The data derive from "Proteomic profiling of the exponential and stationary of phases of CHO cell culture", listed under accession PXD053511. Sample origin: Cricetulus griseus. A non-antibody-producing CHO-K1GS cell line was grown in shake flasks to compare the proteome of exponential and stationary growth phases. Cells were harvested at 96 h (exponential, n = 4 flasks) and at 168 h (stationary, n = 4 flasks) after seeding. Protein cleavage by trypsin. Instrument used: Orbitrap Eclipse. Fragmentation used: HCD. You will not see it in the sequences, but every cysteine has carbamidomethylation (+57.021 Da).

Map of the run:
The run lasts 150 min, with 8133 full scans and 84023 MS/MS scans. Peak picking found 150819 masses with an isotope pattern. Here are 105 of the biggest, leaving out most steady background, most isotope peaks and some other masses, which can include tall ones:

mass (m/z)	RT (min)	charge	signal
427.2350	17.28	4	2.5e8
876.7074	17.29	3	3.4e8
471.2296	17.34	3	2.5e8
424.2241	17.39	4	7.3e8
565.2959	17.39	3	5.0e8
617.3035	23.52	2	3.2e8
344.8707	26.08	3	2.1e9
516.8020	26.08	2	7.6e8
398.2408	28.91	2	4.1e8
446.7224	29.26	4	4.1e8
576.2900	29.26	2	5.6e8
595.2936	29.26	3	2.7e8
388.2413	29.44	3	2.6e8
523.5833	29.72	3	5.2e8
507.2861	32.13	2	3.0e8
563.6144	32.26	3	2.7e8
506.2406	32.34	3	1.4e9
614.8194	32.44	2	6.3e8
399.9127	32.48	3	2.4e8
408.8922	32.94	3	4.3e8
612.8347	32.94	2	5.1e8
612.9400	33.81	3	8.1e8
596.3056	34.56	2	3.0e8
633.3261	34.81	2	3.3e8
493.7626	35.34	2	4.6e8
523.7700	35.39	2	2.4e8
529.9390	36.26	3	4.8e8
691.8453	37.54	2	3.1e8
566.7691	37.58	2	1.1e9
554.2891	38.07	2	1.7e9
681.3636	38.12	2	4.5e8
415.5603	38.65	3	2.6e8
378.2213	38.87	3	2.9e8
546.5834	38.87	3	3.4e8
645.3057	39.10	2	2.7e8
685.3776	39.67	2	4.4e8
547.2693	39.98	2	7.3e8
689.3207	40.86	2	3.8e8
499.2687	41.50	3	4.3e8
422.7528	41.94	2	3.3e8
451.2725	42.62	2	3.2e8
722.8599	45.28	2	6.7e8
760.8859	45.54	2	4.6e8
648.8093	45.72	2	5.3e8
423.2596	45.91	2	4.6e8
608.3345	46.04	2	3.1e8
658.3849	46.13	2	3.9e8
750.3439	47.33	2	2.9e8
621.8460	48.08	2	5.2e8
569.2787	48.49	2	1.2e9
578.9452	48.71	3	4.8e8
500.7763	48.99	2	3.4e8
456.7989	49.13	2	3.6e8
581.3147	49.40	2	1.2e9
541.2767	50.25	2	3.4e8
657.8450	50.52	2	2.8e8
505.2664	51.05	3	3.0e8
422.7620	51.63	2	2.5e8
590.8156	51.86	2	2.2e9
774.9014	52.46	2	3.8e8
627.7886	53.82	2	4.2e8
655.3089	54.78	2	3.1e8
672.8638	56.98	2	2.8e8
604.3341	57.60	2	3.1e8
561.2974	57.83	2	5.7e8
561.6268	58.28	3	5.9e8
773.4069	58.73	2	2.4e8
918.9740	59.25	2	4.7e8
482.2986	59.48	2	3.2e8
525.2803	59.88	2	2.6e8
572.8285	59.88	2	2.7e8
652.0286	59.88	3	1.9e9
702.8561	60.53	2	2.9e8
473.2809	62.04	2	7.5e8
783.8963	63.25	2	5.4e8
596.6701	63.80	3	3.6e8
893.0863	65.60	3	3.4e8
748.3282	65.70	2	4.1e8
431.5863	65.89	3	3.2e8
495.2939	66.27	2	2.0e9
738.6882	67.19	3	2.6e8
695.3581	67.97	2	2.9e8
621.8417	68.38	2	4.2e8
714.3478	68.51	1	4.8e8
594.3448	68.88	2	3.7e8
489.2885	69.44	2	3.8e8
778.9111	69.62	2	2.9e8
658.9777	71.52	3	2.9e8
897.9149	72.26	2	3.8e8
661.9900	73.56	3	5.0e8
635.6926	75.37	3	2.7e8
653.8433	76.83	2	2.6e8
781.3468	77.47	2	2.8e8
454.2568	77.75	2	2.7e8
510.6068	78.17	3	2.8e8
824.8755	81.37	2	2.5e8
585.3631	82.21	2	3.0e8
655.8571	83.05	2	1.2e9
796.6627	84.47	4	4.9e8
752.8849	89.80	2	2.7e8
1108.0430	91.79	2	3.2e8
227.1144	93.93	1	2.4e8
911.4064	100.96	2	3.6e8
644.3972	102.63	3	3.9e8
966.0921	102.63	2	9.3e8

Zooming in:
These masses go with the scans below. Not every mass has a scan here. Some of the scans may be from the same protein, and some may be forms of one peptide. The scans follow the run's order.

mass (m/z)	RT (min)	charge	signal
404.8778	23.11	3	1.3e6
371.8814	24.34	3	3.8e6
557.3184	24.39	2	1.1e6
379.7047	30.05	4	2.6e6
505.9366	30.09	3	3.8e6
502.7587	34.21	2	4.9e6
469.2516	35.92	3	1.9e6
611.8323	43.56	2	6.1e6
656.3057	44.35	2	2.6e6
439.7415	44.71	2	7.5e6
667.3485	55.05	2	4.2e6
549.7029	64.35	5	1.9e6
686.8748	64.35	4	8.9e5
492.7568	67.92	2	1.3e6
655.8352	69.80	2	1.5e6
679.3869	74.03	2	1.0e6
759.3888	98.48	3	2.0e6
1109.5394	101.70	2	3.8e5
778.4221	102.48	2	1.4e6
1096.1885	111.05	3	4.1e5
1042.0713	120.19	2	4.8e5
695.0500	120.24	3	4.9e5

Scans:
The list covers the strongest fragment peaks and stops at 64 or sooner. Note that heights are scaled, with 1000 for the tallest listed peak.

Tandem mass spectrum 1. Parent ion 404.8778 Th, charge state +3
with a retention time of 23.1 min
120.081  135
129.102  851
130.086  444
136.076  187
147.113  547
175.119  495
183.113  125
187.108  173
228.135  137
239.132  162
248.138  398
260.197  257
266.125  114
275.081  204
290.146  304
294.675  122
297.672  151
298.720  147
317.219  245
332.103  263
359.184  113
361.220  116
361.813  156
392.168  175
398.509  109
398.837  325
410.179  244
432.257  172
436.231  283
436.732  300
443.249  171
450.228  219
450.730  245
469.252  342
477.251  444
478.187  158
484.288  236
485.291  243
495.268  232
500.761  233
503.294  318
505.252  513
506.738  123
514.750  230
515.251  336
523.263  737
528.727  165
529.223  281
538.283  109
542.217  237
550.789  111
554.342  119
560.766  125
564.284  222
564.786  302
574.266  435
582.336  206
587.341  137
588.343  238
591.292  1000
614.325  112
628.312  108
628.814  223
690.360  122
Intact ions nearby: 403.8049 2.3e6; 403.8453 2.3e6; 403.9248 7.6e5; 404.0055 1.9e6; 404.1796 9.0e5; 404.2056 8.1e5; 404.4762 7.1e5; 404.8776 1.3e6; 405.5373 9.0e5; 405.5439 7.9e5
Peak identities: 129.102 is y(1)-H2O+ | 130.086 is y(1)-NH3+ | 147.113 is y(1)+ | 260.197 is y(2)+ | 266.125 is b(3)+ | 317.219 is y(3)+ | 332.103 is internal NCG | 392.168 is b(5)-H2O+ | 410.179 is b(5)+ | 436.732 is y(8)-H2O++ | 477.251 is y(4)+ | 495.268 is a(6)+ | 505.252 is b(6)-H2O+ | 523.263 is b(6)+ | 574.266 is y(5)-NH3+ | 591.292 is y(5)+ | 690.360 is y(6)+
Likeliest peptide: AGHGSLVNCGLK
Confidence in the match: high, 99%
Other candidates: none in contention
Probable co-eluting peptide: RPSAGLQAAVSR (3+, m/z 404.90): 175.119 is y(1)+ | 361.220 is y(3)+ | 432.257 is y(4)+ | 469.252 is b(5)+ | 503.294 is y(5)+ | 582.336 is b(6)+

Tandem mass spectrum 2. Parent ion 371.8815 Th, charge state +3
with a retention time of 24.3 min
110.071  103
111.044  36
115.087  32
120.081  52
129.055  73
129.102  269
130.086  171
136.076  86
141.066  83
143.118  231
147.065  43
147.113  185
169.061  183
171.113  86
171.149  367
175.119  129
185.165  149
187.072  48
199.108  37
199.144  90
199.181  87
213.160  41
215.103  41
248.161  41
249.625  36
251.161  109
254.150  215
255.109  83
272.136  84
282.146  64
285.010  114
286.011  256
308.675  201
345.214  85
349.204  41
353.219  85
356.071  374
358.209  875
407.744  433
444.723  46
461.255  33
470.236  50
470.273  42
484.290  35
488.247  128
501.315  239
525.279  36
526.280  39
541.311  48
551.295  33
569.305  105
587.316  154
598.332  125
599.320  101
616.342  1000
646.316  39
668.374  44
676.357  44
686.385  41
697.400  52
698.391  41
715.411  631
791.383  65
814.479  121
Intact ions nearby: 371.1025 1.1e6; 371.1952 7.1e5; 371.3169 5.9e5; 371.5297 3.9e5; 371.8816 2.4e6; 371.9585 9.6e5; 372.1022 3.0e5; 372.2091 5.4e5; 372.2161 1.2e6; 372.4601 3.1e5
Peak identities: 129.102 is y(1)-H2O+ | 130.086 is y(1)-NH3+ | 143.118 is internal GI-CO | 147.113 is y(1)+ | 169.061 is b(2)-H2O+ | 171.113 is internal GI | 171.149 is internal VV-CO | 185.165 is internal IV-CO | 187.072 is b(2)+ | 199.108 is internal PT | 199.144 is internal VV | 213.160 is internal IV | 215.103 is internal VD | 248.161 is y(2)+ | 251.161 is y(4)++ | 272.136 is internal DR | 282.146 is b(3)-H2O+ | 308.675 is y(5)++ | 345.214 is y(3)+ | 349.204 is y(6)-H2O++ | 358.209 is y(6)++ | 407.744 is y(7)++ | 470.236 is internal DRPT | 470.273 is internal VVDR | 484.290 is y(4)-NH3+ | 501.315 is y(4)+ | 598.332 is y(5)-H2O+ | 599.320 is y(5)-NH3+ | 616.342 is y(5)+ | 697.400 is y(6)-H2O+ | 698.391 is y(6)-NH3+ | 715.411 is y(6)+ | 814.479 is y(7)+
Likeliest peptide: EGIVVDRPTK
Confidence in the match: high, 99%
Other candidates: none in contention

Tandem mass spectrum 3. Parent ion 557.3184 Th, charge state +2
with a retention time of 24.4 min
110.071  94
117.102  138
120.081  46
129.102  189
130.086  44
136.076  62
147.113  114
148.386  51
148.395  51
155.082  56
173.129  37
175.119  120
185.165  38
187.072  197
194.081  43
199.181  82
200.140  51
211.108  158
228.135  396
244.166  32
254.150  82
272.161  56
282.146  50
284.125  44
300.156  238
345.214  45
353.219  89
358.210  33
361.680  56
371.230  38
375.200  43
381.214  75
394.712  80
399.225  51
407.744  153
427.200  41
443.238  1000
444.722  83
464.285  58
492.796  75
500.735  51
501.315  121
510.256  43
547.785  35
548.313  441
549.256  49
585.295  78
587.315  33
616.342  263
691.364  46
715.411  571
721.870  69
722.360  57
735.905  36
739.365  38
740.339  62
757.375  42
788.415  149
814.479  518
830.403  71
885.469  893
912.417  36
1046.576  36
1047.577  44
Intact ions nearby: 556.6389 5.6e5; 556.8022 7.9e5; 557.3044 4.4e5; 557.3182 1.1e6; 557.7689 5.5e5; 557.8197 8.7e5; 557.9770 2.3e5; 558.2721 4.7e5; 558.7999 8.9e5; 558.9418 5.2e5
The same neutral mass as scan 2, in a different charge state and at about the same time. Recurring here: scan 2's y(1)+, y(3)+, y(4)+, y(5)+, y(6)+, y(6)++, y(7)+ and y(7)++.
Peak identities: 129.102 is y(1)-H2O+ | 130.086 is y(1)-NH3+ | 147.113 is y(1)+ | 187.072 is b(2)+ | 272.161 is a(3)+ | 282.146 is b(3)-H2O+ | 300.156 is b(3)+ | 345.214 is y(3)+ | 358.210 is y(6)++ | 371.230 is a(4)+ | 381.214 is b(4)-H2O+ | 399.225 is b(4)+ | 407.744 is y(7)++ | 464.285 is y(8)++ | 492.796 is y(9)++ | 501.315 is y(4)+ | 548.313 is precursor-H2O++ | 616.342 is y(5)+ | 715.411 is y(6)+ | 814.479 is y(7)+
Likeliest peptide: EGIVVDRPTK
Confidence in the match: high, 99%
Other candidates: none in contention

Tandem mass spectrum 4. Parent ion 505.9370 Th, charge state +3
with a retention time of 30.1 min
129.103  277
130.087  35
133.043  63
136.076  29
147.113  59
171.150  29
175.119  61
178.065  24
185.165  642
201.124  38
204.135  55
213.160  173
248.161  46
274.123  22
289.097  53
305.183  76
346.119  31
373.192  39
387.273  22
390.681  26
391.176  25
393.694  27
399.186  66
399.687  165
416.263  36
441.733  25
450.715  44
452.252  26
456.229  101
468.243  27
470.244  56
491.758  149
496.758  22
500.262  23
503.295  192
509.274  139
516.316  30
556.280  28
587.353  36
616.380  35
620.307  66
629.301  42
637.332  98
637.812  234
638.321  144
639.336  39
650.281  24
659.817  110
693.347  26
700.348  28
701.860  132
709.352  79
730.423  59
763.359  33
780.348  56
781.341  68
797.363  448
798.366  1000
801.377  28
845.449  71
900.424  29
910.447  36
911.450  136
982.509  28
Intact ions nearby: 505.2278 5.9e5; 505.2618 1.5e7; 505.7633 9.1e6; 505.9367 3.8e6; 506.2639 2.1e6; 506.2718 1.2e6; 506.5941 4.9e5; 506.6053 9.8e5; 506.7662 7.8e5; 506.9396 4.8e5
Peak identities: 136.076 is imm(Y) | 175.119 is y(1)+ | 393.694 is b(6)++ | 416.263 is y(3)+ | 450.715 is b(7)++ | 468.243 is y(11)+++ | 491.758 is y(8)++ | 500.262 is precursor-NH3+++ | 503.295 is y(4)+ | 556.280 is y(9)++ | 616.380 is y(5)+ | 629.301 is y(10)-NH3++ | 637.812 is y(10)++ | 693.347 is y(11)-NH3++ | 701.860 is y(11)++ | 730.423 is y(6)+ | 845.449 is y(7)+ | 900.424 is b(7)+ | 982.509 is y(8)+
Likeliest peptide: LKYEHDNISLQR
Confidence in the match: high, 99%
Other candidates: none in contention
Probable co-eluting peptide: VICQGFTGK (2+, m/z 505.26): 147.113 is y(1)+ | 204.135 is y(2)+ | 213.160 is b(2)+ | 305.183 is y(3)+ | 373.192 is b(3)+ | 452.252 is y(4)+ | 509.274 is y(5)+ | 637.332 is y(6)+ | 797.363 is y(7)+ | 910.447 is y(8)+

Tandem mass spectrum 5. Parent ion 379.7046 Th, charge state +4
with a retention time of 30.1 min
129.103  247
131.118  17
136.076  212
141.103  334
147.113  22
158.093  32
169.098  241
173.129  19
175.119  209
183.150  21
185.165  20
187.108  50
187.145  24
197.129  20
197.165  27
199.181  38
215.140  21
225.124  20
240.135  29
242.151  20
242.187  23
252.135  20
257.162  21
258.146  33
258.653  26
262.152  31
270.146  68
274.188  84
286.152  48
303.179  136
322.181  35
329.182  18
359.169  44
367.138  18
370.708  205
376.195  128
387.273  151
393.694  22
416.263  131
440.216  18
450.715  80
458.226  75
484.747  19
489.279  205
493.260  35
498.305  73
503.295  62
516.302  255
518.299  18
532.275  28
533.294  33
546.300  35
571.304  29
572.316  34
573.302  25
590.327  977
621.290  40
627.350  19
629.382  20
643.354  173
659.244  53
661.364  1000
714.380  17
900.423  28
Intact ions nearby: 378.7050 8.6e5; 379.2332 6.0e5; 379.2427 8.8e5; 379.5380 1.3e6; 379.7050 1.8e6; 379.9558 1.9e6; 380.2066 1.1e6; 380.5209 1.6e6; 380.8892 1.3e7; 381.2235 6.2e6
The same neutral mass as scan 4, at another charge and at about the same time. Shared peaks include scan 4's b(6)++, b(7)+, b(7)++, y(1)+, y(3)+ and y(4)+.
Peak identities: 136.076 is imm(Y) | 158.093 is y(1)-NH3+ | 175.119 is y(1)+ | 242.187 is b(2)+ | 286.152 is y(2)-NH3+ | 303.179 is y(2)+ | 393.694 is b(6)++ | 416.263 is y(3)+ | 450.715 is b(7)++ | 503.295 is y(4)+ | 900.423 is b(7)+
Likeliest peptide: LKYEHDNISLQR
Confidence in the match: high, 99%
Other candidates: none in contention

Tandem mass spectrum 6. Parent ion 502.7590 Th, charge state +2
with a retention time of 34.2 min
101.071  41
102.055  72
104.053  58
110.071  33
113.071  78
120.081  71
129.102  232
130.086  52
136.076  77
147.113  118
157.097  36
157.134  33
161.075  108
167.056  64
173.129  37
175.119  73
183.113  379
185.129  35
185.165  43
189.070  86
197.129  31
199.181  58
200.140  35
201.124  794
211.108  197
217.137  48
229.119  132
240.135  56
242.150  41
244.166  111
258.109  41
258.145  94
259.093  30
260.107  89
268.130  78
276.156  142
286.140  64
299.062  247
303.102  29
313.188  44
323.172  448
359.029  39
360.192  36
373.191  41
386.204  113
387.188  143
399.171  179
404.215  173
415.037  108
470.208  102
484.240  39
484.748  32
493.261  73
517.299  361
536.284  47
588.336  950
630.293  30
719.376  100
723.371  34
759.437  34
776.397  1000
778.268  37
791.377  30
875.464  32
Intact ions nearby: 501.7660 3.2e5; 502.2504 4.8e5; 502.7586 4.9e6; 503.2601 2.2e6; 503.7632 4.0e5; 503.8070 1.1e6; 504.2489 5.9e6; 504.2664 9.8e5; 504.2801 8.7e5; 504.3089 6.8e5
Peak identities: 101.071 is imm(Q) | 102.055 is a(1)+ | 104.053 is imm(M) | 129.102 is y(1)-H2O+ | 130.086 is y(1)-NH3+ | 147.113 is y(1)+ | 157.097 is internal VG | 157.134 is internal AL-CO | 161.075 is internal GM-CO | 185.129 is internal AL | 189.070 is internal GM | 201.124 is a(2)+ | 211.108 is b(2)-H2O+ | 229.119 is b(2)+ | 242.150 is internal LQ | 258.109 is internal QE | 258.145 is a(3)+ | 260.107 is internal GMA | 268.130 is b(3)-H2O+ | 276.156 is y(2)+ | 286.140 is b(3)+ | 313.188 is internal ALQ | 360.192 is y(6)++ | 373.191 is internal GMAL | 386.204 is y(3)-H2O+ | 387.188 is y(3)-NH3+ | 399.171 is b(4)-H2O+ | 404.215 is y(3)+ | 470.208 is b(5)-H2O+ | 517.299 is y(4)+ | 588.336 is y(5)+ | 719.376 is y(6)+ | 776.397 is y(7)+ | 875.464 is y(8)+
Likeliest peptide: EVGMALQEK
Confidence in the match: high, 99%
Other candidates: none in contention

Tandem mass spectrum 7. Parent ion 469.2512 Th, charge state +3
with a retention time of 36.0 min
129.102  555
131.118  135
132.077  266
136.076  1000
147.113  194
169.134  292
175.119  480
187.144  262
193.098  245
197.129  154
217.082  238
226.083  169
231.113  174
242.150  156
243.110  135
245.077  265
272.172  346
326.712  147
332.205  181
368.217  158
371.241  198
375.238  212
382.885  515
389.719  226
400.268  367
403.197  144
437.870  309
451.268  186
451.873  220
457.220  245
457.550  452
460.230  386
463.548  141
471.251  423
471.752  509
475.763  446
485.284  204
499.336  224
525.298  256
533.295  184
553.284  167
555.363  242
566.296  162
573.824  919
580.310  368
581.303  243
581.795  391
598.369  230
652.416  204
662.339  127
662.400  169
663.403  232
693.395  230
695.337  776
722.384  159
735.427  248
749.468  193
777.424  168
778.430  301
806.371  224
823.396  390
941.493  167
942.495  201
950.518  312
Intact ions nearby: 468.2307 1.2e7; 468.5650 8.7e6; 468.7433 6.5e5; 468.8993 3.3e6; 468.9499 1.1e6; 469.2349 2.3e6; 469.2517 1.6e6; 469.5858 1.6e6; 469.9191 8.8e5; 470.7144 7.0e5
Peak identities: 175.119 is y(1)+ | 368.217 is y(6)++ | 371.241 is y(3)+ | 382.885 is y(10)+++ | 475.763 is y(8)++ | 485.284 is y(4)+ | 525.298 is y(9)++ | 573.824 is y(10)++ | 598.369 is y(5)+ | 735.427 is y(6)+ | 950.518 is y(8)+
Likeliest peptide: AGMPVSQHLNPVR
Confidence in the match: high, 99%
Other candidates: none in contention

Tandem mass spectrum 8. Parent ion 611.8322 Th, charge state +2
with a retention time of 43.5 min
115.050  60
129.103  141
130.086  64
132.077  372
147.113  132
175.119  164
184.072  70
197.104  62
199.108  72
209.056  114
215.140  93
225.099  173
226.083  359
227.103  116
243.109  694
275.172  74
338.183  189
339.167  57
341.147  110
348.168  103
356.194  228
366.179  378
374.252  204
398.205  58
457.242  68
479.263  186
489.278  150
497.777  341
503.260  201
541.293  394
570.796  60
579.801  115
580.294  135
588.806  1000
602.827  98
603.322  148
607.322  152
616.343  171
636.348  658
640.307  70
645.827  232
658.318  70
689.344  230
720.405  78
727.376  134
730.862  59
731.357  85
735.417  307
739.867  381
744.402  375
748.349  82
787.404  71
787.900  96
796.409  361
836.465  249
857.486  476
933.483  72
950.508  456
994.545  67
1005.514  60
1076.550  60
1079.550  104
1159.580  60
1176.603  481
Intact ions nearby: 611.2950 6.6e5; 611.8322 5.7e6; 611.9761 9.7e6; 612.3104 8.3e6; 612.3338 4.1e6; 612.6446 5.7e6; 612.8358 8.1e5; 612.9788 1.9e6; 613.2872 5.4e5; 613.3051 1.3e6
Peak identities: 129.103 is y(1)-H2O+ | 130.086 is y(1)-NH3+ | 147.113 is y(1)+ | 243.109 is internal NGA | 275.172 is y(3)+ | 338.183 is a(3)+ | 348.168 is b(3)-H2O+ | 356.194 is internal QLN | 366.179 is b(3)+ | 479.263 is b(4)+ | 497.777 is y(9)++ | 503.260 is y(5)+ | 541.293 is y(10)++ | 602.827 is precursor-H2O++ | 603.322 is precursor-NH3++ | 607.322 is b(5)+ | 616.343 is y(6)+ | 720.405 is b(6)+ | 727.376 is y(7)-NH3+ | 744.402 is y(7)+ | 857.486 is y(8)+ | 994.545 is y(9)+ | 1005.514 is b(9)+ | 1076.550 is b(10)+
Likeliest peptide: (ac)-VSHLQLNNGAK
Confidence in the match: high, 99%
Other candidates: none in contention

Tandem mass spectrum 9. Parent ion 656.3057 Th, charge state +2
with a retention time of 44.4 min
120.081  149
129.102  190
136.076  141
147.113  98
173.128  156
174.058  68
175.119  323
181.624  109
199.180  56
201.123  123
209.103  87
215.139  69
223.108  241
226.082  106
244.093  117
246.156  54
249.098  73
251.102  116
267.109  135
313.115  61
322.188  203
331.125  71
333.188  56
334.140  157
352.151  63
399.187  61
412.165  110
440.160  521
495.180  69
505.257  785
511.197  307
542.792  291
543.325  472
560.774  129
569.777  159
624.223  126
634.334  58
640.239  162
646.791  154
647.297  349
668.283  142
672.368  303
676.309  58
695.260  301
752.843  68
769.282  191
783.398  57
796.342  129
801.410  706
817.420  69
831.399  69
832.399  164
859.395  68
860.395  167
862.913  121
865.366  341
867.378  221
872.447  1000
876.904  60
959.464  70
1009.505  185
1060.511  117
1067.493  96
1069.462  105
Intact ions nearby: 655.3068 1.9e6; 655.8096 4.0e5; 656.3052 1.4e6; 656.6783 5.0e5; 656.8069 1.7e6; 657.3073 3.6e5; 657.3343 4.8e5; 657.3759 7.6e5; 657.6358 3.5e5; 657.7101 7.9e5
Peak identities: 129.102 is y(1)-H2O+ | 147.113 is y(1)+ | 174.058 is b(1)+ | 412.165 is a(3)+ | 440.160 is b(3)+ | 505.257 is y(9)++ | 560.774 is y(10)-H2O++ | 569.777 is y(10)++ | 647.297 is precursor-H2O++ | 872.447 is y(8)+ | 1009.505 is y(9)+
Likeliest peptide: (ac)-MEHMVGMIHGK
Confidence in the match: very low, 35%
Other candidates: none in contention

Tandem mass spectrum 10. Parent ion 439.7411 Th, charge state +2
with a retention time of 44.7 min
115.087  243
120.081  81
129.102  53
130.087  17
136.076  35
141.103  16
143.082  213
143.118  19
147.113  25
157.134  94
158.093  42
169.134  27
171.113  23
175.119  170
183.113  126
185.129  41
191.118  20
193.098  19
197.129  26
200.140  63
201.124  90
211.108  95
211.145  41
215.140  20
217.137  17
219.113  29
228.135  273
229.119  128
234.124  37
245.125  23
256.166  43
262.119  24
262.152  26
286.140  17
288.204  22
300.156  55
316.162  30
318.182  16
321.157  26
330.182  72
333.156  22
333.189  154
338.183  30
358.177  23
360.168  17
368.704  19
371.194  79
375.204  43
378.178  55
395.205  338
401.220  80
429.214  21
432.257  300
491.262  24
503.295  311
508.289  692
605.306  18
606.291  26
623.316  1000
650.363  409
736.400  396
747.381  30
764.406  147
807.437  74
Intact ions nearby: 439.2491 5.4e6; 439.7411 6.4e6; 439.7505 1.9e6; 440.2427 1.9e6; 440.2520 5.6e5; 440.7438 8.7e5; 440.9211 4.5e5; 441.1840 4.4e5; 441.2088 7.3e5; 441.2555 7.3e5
Peak identities: 115.087 is a(2)+ | 136.076 is imm(Y) | 143.082 is b(2)+ | 143.118 is internal IG-CO | 157.134 is internal AI-CO | 158.093 is y(1)-NH3+ | 171.113 is internal IG | 175.119 is y(1)+ | 185.129 is internal AI | 201.124 is internal ID-CO | 229.119 is internal ID | 256.166 is b(3)+ | 286.140 is internal DIG | 300.156 is internal AID | 321.157 is y(2)-NH3+ | 338.183 is y(2)+ | 368.704 is y(6)++ | 371.194 is b(4)+ | 378.178 is y(3)-NH3+ | 395.205 is y(3)+ | 491.262 is y(4)-NH3+ | 508.289 is y(4)+ | 605.306 is y(5)-H2O+ | 606.291 is y(5)-NH3+ | 623.316 is y(5)+ | 736.400 is y(6)+ | 807.437 is y(7)+
Likeliest peptide: AAIDIGYR
Confidence in the match: high, 99%
Other candidates: none in contention
Probable co-eluting peptide: LNFAVASR (2+, m/z 439.25): 228.135 is b(2)+ | 262.152 is y(2)+ | 333.189 is y(3)+ | 375.204 is b(3)+ | 432.257 is y(4)+ | 503.295 is y(5)+ | 650.363 is y(6)+ | 764.406 is y(7)+

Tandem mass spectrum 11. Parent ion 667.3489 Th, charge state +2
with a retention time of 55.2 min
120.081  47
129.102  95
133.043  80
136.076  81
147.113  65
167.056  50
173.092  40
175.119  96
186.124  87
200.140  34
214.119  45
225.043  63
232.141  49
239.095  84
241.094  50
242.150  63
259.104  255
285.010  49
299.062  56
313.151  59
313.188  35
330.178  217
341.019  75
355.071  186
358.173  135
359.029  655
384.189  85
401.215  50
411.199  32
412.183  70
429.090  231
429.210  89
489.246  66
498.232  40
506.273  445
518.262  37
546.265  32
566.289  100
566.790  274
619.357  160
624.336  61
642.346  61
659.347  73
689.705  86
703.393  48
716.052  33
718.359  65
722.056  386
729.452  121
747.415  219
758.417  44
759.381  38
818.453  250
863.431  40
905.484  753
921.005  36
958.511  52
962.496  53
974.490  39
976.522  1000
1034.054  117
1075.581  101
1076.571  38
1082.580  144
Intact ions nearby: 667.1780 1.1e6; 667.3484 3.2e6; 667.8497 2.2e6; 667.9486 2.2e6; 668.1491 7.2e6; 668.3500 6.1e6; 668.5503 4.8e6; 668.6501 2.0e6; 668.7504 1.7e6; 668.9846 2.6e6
Peak identities: 120.081 is imm(F) | 175.119 is y(1)+ | 186.124 is internal NV-CO | 214.119 is internal NV | 241.094 is b(3)-H2O+ | 242.150 is internal QL | 259.104 is b(3)+ | 313.188 is internal AQL | 330.178 is a(4)+ | 358.173 is b(4)+ | 401.215 is y(7)-NH3++ | 411.199 is b(5)-H2O+ | 412.183 is b(5)-NH3+ | 429.210 is b(5)+ | 489.246 is y(4)-NH3+ | 498.232 is b(6)-H2O+ | 506.273 is y(4)+ | 619.357 is y(5)+ | 747.415 is y(6)+ | 818.453 is y(7)+ | 905.484 is y(8)+ | 958.511 is y(9)-H2O+ | 976.522 is y(9)+ | 1075.581 is y(10)+
Likeliest peptide: GSNVASAQLPSFR
Confidence in the match: high, 99%
Other candidates: none in contention

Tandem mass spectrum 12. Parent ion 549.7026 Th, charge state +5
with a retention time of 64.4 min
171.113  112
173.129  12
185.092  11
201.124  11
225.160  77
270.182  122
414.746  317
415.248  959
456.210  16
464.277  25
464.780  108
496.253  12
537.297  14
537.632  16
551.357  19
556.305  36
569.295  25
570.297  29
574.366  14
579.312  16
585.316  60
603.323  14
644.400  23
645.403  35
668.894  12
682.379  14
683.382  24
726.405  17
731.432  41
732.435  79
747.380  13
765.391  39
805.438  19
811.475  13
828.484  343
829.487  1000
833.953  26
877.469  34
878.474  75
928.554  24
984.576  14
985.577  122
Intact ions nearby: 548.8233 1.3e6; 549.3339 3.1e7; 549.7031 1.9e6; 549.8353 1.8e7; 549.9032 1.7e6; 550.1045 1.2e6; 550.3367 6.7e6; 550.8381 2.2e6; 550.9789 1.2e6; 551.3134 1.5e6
Peak identities: 173.129 is a(2)+ | 201.124 is b(2)+ | 496.253 is b(5)+ | 537.297 is y(14)+++ | 537.632 is y(14)+++ isotope | 556.305 is y(15)+++ | 585.316 is y(16)+++ | 668.894 is y(11)++ | 726.405 is y(12)++ | 747.380 is b(8)-H2O+ | 765.391 is b(8)+ | 805.438 is y(14)++ | 833.953 is y(15)++ | 877.469 is y(16)++ | 878.474 is b(9)+
Likeliest peptide: TVAHSPTALISGGTDTHLVIRPLMEK
Confidence in the match: fairly high, 90%
Other candidates: none in contention
Probable co-eluting peptide: IGVPSAAEIIK (2+, m/z 549.33): 171.113 is b(2)+ | 270.182 is b(3)+ | 644.400 is y(6)+ | 731.432 is y(7)+ | 828.484 is y(8)+ | 984.576 is y(10)+

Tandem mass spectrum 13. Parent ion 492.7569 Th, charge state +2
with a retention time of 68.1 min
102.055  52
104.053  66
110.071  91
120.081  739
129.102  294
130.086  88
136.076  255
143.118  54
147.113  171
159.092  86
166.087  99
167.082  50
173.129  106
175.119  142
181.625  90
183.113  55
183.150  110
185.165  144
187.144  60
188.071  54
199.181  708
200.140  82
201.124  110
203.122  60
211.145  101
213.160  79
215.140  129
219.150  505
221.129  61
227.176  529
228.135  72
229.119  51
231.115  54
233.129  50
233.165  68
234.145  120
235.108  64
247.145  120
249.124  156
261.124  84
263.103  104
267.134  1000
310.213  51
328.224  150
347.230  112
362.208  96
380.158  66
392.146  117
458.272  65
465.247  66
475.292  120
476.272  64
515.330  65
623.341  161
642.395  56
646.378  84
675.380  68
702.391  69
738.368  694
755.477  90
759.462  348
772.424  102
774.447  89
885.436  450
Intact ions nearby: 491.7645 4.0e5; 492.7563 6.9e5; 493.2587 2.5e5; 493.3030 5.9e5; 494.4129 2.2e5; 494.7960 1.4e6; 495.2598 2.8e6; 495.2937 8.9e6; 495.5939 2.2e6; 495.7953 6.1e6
Peak identities: 102.055 is imm(E) | 120.081 is imm(F) | 129.102 is y(1)-H2O+ | 130.086 is y(1)-NH3+ | 147.113 is y(1)+ | 219.150 is a(2)+ | 234.145 is y(2)+ | 247.145 is b(2)+ | 347.230 is y(3)+ | 392.146 is internal DFE | 476.272 is y(4)+ | 623.341 is y(5)+ | 738.368 is y(6)+ | 885.436 is y(7)+
Likeliest peptide: VFDFELSK
Confidence in the match: high, 99%
Other candidates: none in contention

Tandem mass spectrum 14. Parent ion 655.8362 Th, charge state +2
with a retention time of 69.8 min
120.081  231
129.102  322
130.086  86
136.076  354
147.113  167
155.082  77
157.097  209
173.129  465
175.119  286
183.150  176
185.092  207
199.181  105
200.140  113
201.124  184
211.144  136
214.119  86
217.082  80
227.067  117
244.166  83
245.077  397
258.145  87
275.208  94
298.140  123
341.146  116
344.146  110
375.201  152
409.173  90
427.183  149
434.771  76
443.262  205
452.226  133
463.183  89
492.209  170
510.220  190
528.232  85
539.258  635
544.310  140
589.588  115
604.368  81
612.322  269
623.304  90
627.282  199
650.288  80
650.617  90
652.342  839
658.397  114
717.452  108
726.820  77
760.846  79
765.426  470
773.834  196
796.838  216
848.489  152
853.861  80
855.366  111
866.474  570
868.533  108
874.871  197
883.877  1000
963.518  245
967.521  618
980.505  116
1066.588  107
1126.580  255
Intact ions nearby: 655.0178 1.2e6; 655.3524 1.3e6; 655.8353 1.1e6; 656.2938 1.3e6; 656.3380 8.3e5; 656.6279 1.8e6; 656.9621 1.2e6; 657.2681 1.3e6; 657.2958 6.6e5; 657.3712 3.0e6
Peak identities: 136.076 is imm(Y) | 175.119 is y(1)+ | 217.082 is a(2)+ | 227.067 is b(2)-H2O+ | 245.077 is b(2)+ | 344.146 is b(3)+ | 427.183 is b(4)-H2O+ | 452.226 is y(3)+ | 528.232 is b(5)-H2O+ | 539.258 is y(4)+ | 652.342 is y(5)+ | 765.426 is y(6)+ | 866.474 is y(7)+ | 967.521 is y(8)+ | 1066.588 is y(9)+
Likeliest peptide: EDVTTLLSYNR
Confidence in the match: high, 99%
Other candidates: none in contention

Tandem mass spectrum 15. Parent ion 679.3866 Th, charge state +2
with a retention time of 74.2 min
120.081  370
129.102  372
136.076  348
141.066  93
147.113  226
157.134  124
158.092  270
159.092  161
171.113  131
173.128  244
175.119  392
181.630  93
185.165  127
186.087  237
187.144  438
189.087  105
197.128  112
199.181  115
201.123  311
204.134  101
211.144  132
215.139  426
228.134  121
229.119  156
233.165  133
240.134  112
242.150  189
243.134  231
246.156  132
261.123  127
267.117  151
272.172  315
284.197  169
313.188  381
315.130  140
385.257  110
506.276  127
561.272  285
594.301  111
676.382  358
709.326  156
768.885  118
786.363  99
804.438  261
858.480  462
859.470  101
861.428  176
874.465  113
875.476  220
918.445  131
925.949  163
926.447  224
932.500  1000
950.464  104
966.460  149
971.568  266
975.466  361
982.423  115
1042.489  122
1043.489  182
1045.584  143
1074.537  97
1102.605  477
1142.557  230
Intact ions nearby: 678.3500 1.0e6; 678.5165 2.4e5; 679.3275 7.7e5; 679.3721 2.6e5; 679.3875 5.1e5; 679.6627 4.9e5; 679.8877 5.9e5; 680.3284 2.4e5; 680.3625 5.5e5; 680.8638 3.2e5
Peak identities: 158.092 is y(1)-NH3+ | 175.119 is y(1)+ | 228.134 is internal GLG | 242.150 is internal AIG | 284.197 is internal IGL | 313.188 is b(4)+ | 506.276 is y(4)+ | 676.382 is y(6)+ | 804.438 is y(7)+ | 875.476 is y(8)+ | 932.500 is y(9)+ | 1045.584 is y(10)+ | 1102.605 is y(11)+
Likeliest peptide: AAIGLGAQGLMLSR
Confidence in the match: high, 99%
Other candidates: none in contention

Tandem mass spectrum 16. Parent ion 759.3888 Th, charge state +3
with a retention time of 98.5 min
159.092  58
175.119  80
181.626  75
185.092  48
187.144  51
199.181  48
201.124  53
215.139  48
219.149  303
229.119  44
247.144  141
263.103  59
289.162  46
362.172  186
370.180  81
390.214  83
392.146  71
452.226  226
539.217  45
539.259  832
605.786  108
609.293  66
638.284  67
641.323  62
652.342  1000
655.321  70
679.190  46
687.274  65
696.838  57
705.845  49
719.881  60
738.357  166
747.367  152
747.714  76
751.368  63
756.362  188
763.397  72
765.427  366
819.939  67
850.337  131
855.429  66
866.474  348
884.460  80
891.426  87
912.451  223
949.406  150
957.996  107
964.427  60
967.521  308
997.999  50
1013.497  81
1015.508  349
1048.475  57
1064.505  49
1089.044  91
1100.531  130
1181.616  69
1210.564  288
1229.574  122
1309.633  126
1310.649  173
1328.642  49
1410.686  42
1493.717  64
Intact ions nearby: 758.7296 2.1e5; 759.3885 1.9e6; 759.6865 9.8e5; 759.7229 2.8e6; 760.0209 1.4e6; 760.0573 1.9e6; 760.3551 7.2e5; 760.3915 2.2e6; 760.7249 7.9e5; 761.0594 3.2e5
Compared with scan 14, the neutral mass is about 965.49 Da heavier. The peaks in common include that scan's y(1)+, y(3)+, y(4)+, y(5)+, y(6)+, y(7)+ and y(8)+. Moved by the same mass: that scan's b(2)+ to 1210.564 (b(10)+ here), b(3)+ to 1309.633 (b(11)+ here).
Peak identities: 175.119 is y(1)+ | 187.144 is internal TL-CO | 201.124 is internal LS | 215.139 is internal TL | 219.149 is a(2)+ | 247.144 is b(2)+ | 263.103 is internal FD | 289.162 is y(2)+ | 362.172 is b(3)+ | 392.146 is internal DFE | 452.226 is y(3)+ | 539.217 is internal FDFE | 539.259 is y(4)+ | 605.786 is b(10)++ | 638.284 is b(5)+ | 652.342 is y(5)+ | 655.321 is b(11)++ | 696.838 is b(12)-H2O++ | 705.845 is b(12)++ | 719.881 is y(12)++ | 747.367 is b(13)-H2O++ | 751.368 is b(6)+ | 756.362 is b(13)++ | 763.397 is y(13)++ | 765.427 is y(6)+ | 819.939 is y(14)++ | 866.474 is y(7)+ | 884.460 is y(15)++ | 957.996 is y(16)++ | 967.521 is y(8)+ | 1015.508 is y(17)++ | 1089.044 is y(18)++ | 1181.616 is y(10)+ | 1210.564 is b(10)+ | 1309.633 is b(11)+ | 1310.649 is y(11)+ | 1410.686 is b(12)+ | 1493.717 is b(13)-H2O+
Likeliest peptide: VFDFELSKEDVTTLLSYNR
Confidence in the match: high, 99%
Other candidates: none in contention

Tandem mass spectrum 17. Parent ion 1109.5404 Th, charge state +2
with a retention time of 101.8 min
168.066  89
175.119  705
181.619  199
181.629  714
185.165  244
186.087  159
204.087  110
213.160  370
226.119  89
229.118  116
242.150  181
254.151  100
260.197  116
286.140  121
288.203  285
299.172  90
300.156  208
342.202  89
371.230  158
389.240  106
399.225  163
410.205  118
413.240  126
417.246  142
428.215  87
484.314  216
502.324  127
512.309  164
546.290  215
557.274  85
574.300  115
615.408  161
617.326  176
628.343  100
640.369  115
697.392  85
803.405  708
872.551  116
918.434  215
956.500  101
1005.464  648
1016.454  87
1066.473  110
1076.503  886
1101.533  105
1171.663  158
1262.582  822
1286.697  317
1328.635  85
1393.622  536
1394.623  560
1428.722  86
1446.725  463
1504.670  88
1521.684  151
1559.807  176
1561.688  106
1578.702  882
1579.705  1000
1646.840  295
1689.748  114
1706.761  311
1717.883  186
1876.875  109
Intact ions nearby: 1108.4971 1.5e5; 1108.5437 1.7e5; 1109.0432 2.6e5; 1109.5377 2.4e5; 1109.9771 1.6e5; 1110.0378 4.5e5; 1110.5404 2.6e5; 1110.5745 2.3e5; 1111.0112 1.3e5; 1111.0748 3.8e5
Peak identities: 175.119 is y(1)+ | 185.165 is a(2)+ | 186.087 is internal QG | 213.160 is b(2)+ | 229.118 is internal VE | 242.150 is internal LQ | 286.140 is internal VEG | 288.203 is y(2)+ | 299.172 is internal GLQ | 300.156 is internal EGL | 342.202 is b(3)+ | 371.230 is a(4)+ | 399.225 is b(4)+ | 417.246 is y(3)+ | 428.215 is internal EGLQ | 484.314 is a(5)+ | 512.309 is b(5)+ | 546.290 is y(4)+ | 617.326 is y(5)+ | 640.369 is b(6)+ | 697.392 is b(7)+ | 803.405 is y(6)+ | 918.434 is y(7)+ | 1005.464 is y(8)+ | 1076.503 is y(9)+ | 1262.582 is y(10)+ | 1393.622 is y(11)+ | 1394.623 is y(11)+ isotope | 1521.684 is y(12)+ | 1561.688 is y(13)-NH3+ | 1578.702 is y(13)+ | 1579.705 is y(13)+ isotope | 1689.748 is y(14)-NH3+ | 1706.761 is y(14)+ | 1876.875 is y(16)+
Likeliest peptide: LVEGLQGQMWASDWAEELR
Confidence in the match: high, 99%
Other candidates: none in contention

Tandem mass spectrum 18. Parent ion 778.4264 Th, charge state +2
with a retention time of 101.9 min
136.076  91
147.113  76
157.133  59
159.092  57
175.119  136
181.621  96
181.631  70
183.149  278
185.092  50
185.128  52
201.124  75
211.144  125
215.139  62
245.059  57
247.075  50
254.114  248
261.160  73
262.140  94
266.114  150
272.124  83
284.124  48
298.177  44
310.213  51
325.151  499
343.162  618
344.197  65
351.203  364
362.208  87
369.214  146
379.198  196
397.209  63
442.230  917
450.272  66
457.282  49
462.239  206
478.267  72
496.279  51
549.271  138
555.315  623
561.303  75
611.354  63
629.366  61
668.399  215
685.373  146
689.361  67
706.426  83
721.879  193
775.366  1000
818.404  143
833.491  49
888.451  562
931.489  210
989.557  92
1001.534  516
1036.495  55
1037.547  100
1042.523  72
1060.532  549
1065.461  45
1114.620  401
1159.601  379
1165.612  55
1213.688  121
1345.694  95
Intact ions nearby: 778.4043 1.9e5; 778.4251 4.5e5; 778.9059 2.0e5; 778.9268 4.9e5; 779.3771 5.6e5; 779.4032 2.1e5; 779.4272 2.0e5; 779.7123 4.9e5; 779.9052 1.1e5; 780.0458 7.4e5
Peak identities: 147.113 is y(1)+ | 183.149 is internal LP-CO | 185.092 is b(2)+ | 211.144 is internal LP | 254.114 is b(3)-H2O+ | 272.124 is b(3)+ | 325.151 is b(4)-H2O+ | 343.162 is b(4)+ | 442.230 is b(5)+ | 462.239 is y(4)+ | 549.271 is y(5)+ | 555.315 is b(6)+ | 668.399 is b(7)+ | 775.366 is y(7)+ | 888.451 is y(8)+ | 1001.534 is y(9)+ | 1114.620 is y(10)+ | 1213.688 is y(11)+
Likeliest peptide: (ac)-AASAVLILPESPSMK
Confidence in the match: high, 99%
Other candidates: none in contention
Probable co-eluting peptide: EGPIVELEQWIDK (2+, m/z 778.41): 262.140 is y(2)+ | 284.124 is b(3)+ | 397.209 is b(4)+ | 496.279 is b(5)+ | 561.303 is y(4)+ | 689.361 is y(5)+ | 818.404 is y(6)+ | 931.489 is y(7)+ | 1060.532 is y(8)+ | 1159.601 is y(9)+

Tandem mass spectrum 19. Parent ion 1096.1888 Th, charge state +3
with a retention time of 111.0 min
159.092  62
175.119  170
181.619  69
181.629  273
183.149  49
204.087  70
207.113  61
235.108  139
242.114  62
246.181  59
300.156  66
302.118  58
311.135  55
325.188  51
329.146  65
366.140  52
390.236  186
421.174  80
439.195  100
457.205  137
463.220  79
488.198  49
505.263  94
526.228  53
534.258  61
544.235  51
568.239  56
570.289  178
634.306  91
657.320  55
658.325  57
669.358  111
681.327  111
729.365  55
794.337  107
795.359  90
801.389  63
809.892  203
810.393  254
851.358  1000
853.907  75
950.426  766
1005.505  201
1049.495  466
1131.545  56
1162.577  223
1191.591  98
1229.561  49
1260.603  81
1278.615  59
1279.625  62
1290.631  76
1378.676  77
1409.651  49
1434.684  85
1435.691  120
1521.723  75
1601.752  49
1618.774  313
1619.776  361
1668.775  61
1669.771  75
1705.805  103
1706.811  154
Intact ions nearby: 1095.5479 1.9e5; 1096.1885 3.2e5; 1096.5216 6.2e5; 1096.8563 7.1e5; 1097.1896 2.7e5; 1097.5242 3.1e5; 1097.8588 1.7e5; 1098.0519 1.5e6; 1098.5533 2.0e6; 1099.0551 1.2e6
Peak identities: 159.092 is imm(W) | 207.113 is a(2)+ | 235.108 is b(2)+ | 242.114 is internal PSG | 246.181 is y(2)+ | 300.156 is internal ALD | 325.188 is internal GGPI | 329.146 is internal SPSG | 390.236 is y(4)+ | 457.205 is internal PSGSQ | 463.220 is b(4)+ | 505.263 is y(5)+ | 534.258 is b(5)+ | 570.289 is internal PSGSQL | 634.306 is y(6)+ | 681.327 is b(6)+ | 794.337 is y(7)+ | 809.892 is y(16)++ | 810.393 is y(16)++ isotope | 851.358 is y(8)+ | 950.426 is y(9)+ | 1005.505 is b(10)+ | 1049.495 is y(10)+ | 1162.577 is y(11)+ | 1191.591 is b(11)+ | 1260.603 is b(12)-H2O+ | 1278.615 is b(12)+ | 1279.625 is b(12)+ isotope | 1290.631 is y(12)+ | 1409.651 is b(13)+ | 1434.684 is y(14)+ | 1435.691 is y(14)+ isotope | 1521.723 is y(15)+ | 1601.752 is y(16)-NH3+ | 1618.774 is y(16)+ | 1619.776 is y(16)+ isotope | 1668.775 is b(16)+ | 1669.771 is b(16)+ isotope | 1705.805 is y(17)+ | 1706.811 is y(17)+ isotope
Likeliest peptide: YALDAFGGPIWSMTASPSGSQLVVGCEDGSVK
Confidence in the match: high, 99%
Other candidates: none in contention

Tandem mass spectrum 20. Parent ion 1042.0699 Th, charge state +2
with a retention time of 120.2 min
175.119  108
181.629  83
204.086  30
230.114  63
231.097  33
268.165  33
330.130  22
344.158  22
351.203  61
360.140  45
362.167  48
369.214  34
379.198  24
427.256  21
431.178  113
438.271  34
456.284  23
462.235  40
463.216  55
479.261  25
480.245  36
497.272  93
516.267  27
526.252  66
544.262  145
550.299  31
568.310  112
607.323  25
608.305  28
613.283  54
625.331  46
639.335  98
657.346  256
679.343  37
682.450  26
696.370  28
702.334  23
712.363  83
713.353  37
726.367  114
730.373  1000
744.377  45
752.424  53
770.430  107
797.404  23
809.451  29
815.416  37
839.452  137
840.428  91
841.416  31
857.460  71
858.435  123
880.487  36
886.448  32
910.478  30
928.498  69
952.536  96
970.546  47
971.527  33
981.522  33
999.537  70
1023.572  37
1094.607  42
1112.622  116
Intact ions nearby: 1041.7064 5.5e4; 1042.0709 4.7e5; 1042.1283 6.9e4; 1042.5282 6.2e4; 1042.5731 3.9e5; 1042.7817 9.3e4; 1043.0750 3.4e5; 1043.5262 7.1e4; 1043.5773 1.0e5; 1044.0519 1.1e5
Peak identities: 230.114 is internal TQ | 231.097 is b(2)+ | 268.165 is internal PGL | 330.130 is internal EEA | 344.158 is y(4)-H2O+ | 360.140 is b(3)+ | 362.167 is y(4)+ | 369.214 is internal PGLT | 427.256 is internal EAIL | 431.178 is b(4)+ | 463.216 is y(5)+ | 497.272 is internal PGLTQ | 516.267 is a(5)+ | 526.252 is b(5)-H2O+ | 544.262 is b(5)+ | 568.310 is internal PGLTQA | 639.335 is b(6)-H2O+ | 657.346 is b(6)+ | 712.363 is y(8)-H2O+ | 713.353 is y(8)-NH3+ | 730.373 is y(8)+ | 752.424 is b(7)-H2O+ | 770.430 is b(7)+ | 839.452 is b(8)-H2O+ | 840.428 is y(9)-H2O+ | 857.460 is b(8)+ | 858.435 is y(9)+ | 952.536 is b(9)-H2O+ | 970.546 is b(9)+ | 1023.572 is b(10)-H2O+ | 1094.607 is b(11)-H2O+ | 1112.622 is b(11)+
Likeliest peptide: TEEAILISLAALQPGLTQAGS
Confidence in the match: high, 99%
Other candidates: none in contention

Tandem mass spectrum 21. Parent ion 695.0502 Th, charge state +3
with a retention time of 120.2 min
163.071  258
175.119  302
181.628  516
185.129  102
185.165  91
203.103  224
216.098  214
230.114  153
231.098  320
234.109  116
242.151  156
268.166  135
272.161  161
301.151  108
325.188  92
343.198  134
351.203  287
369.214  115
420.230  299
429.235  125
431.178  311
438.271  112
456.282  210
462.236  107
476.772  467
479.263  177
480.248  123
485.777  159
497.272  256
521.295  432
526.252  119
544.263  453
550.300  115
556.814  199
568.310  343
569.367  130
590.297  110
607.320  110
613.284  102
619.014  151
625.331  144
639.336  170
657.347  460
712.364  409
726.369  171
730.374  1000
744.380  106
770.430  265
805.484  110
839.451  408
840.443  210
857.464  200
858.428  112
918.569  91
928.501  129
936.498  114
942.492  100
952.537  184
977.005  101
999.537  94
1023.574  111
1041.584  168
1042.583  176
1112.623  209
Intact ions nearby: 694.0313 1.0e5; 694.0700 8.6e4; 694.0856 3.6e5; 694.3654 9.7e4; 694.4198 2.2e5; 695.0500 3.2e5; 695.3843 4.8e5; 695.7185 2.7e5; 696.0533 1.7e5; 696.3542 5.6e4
Same neutral mass as scan 20, at another charge and at about the same time. The peaks in common include that scan's b(4)+, b(5)+, b(6)+, b(7)+, b(8)+, b(11)+, y(8)+ and y(9)+.
Peak identities: 163.071 is y(2)+ | 185.129 is internal AI | 203.103 is a(2)+ | 216.098 is y(3)-H2O+ | 230.114 is internal TQ | 231.098 is b(2)+ | 234.109 is y(3)+ | 242.151 is internal LQ | 268.166 is internal PGL | 272.161 is internal SLA | 301.151 is internal TQA | 325.188 is internal LTQ-H2O | 343.198 is internal LTQ | 369.214 is internal PGLT | 431.178 is b(4)+ | 497.272 is internal PGLTQ | 526.252 is b(5)-H2O+ | 544.263 is b(5)+ | 568.310 is internal PGLTQA | 639.336 is b(6)-H2O+ | 657.347 is b(6)+ | 712.364 is y(8)-H2O+ | 730.374 is y(8)+ | 770.430 is b(7)+ | 839.451 is b(8)-H2O+ | 857.464 is b(8)+ | 858.428 is y(9)+ | 952.537 is b(9)-H2O+ | 1023.574 is b(10)-H2O+ | 1041.584 is b(10)+ | 1042.583 is b(10)+ isotope | 1112.623 is b(11)+
Likeliest peptide: TEEAILISLAALQPGLTQAGS
Confidence in the match: high, 99%
Other candidates: none in contention

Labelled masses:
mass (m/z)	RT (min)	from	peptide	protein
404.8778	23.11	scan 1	AGHGSLVNCGLK	28S rRNA (uridine-N(3))-methyltransferase (A0A8C2MVW1)
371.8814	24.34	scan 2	EGIVVDRPTK	28S rRNA (uridine-N(3))-methyltransferase (A0A8C2MVW1)
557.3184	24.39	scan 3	EGIVVDRPTK	28S rRNA (uridine-N(3))-methyltransferase (A0A8C2MVW1)
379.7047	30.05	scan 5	LKYEHDNISLQR	Utp4
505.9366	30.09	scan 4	LKYEHDNISLQR	Utp4
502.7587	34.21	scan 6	EVGMALQEK	Akr1b1
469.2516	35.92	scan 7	AGMPVSQHLNPVR	Ilvbl
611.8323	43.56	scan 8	(ac)-VSHLQLNNGAK	Akr1b1
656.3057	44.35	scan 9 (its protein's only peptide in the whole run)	(ac)-MEHMVGMIHGK (only a guess)	Pbx4, if the peptide is right (rests on one peptide)
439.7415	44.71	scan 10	AAIDIGYR	Akr1b1
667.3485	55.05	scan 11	GSNVASAQLPSFR	28S rRNA (uridine-N(3))-methyltransferase (A0A8C2MVW1)
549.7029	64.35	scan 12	TVAHSPTALISGGTDTHLVIRPLMEK	Utp4
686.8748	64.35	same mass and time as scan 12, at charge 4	TVAHSPTALISGGTDTHLVIRPLMEK	Utp4
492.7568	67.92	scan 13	VFDFELSK	Akr1b1
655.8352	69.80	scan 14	EDVTTLLSYNR	Akr1b1
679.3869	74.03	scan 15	AAIGLGAQGLMLSR	Ilvbl
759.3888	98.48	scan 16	VFDFELSKEDVTTLLSYNR	Akr1b1
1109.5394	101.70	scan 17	LVEGLQGQMWASDWAEELR	Ilvbl
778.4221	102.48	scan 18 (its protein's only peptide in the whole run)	(ac)-AASAVLILPESPSMK	Commd10 (rests on one peptide)
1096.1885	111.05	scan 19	YALDAFGGPIWSMTASPSGSQLVVGCEDGSVK	Utp4
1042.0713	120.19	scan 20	TEEAILISLAALQPGLTQAGS	28S rRNA (uridine-N(3))-methyltransferase (A0A8C2MVW1)
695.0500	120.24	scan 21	TEEAILISLAALQPGLTQAGS	28S rRNA (uridine-N(3))-methyltransferase (A0A8C2MVW1)

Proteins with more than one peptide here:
- Scans 1, 2, 3, 11, 20 and 21: 4 peptides of 28S rRNA (uridine-N(3))-methyltransferase (LOC100770213, A0A8C2MVW1). These scans cover residues 189-210, 291-303 and 351-371 of its 371 residues.
- Scans 4, 5, 12 and 19: 3 peptides of U3 small nucleolar RNA-associated protein 4 homolog (Utp4, A0A9J7FJ82). These scans cover residues 95-126, 292-317 and 418-429 of its 686 residues.
- Scans 6, 8, 10, 13, 14 and 16: 6 peptides of aldose reductase (Akr1b1, G3HH30). These scans cover residues 2-12, 34-41, 54-62 and 276-294 of its 316 residues.
- Scans 7, 15 and 17: 3 peptides of 2-hydroxyacyl-CoA lyase 2 (Ilvbl, A0A061I2U9). These scans cover residues 422-440, 454-466 and 595-608 of its 649 residues.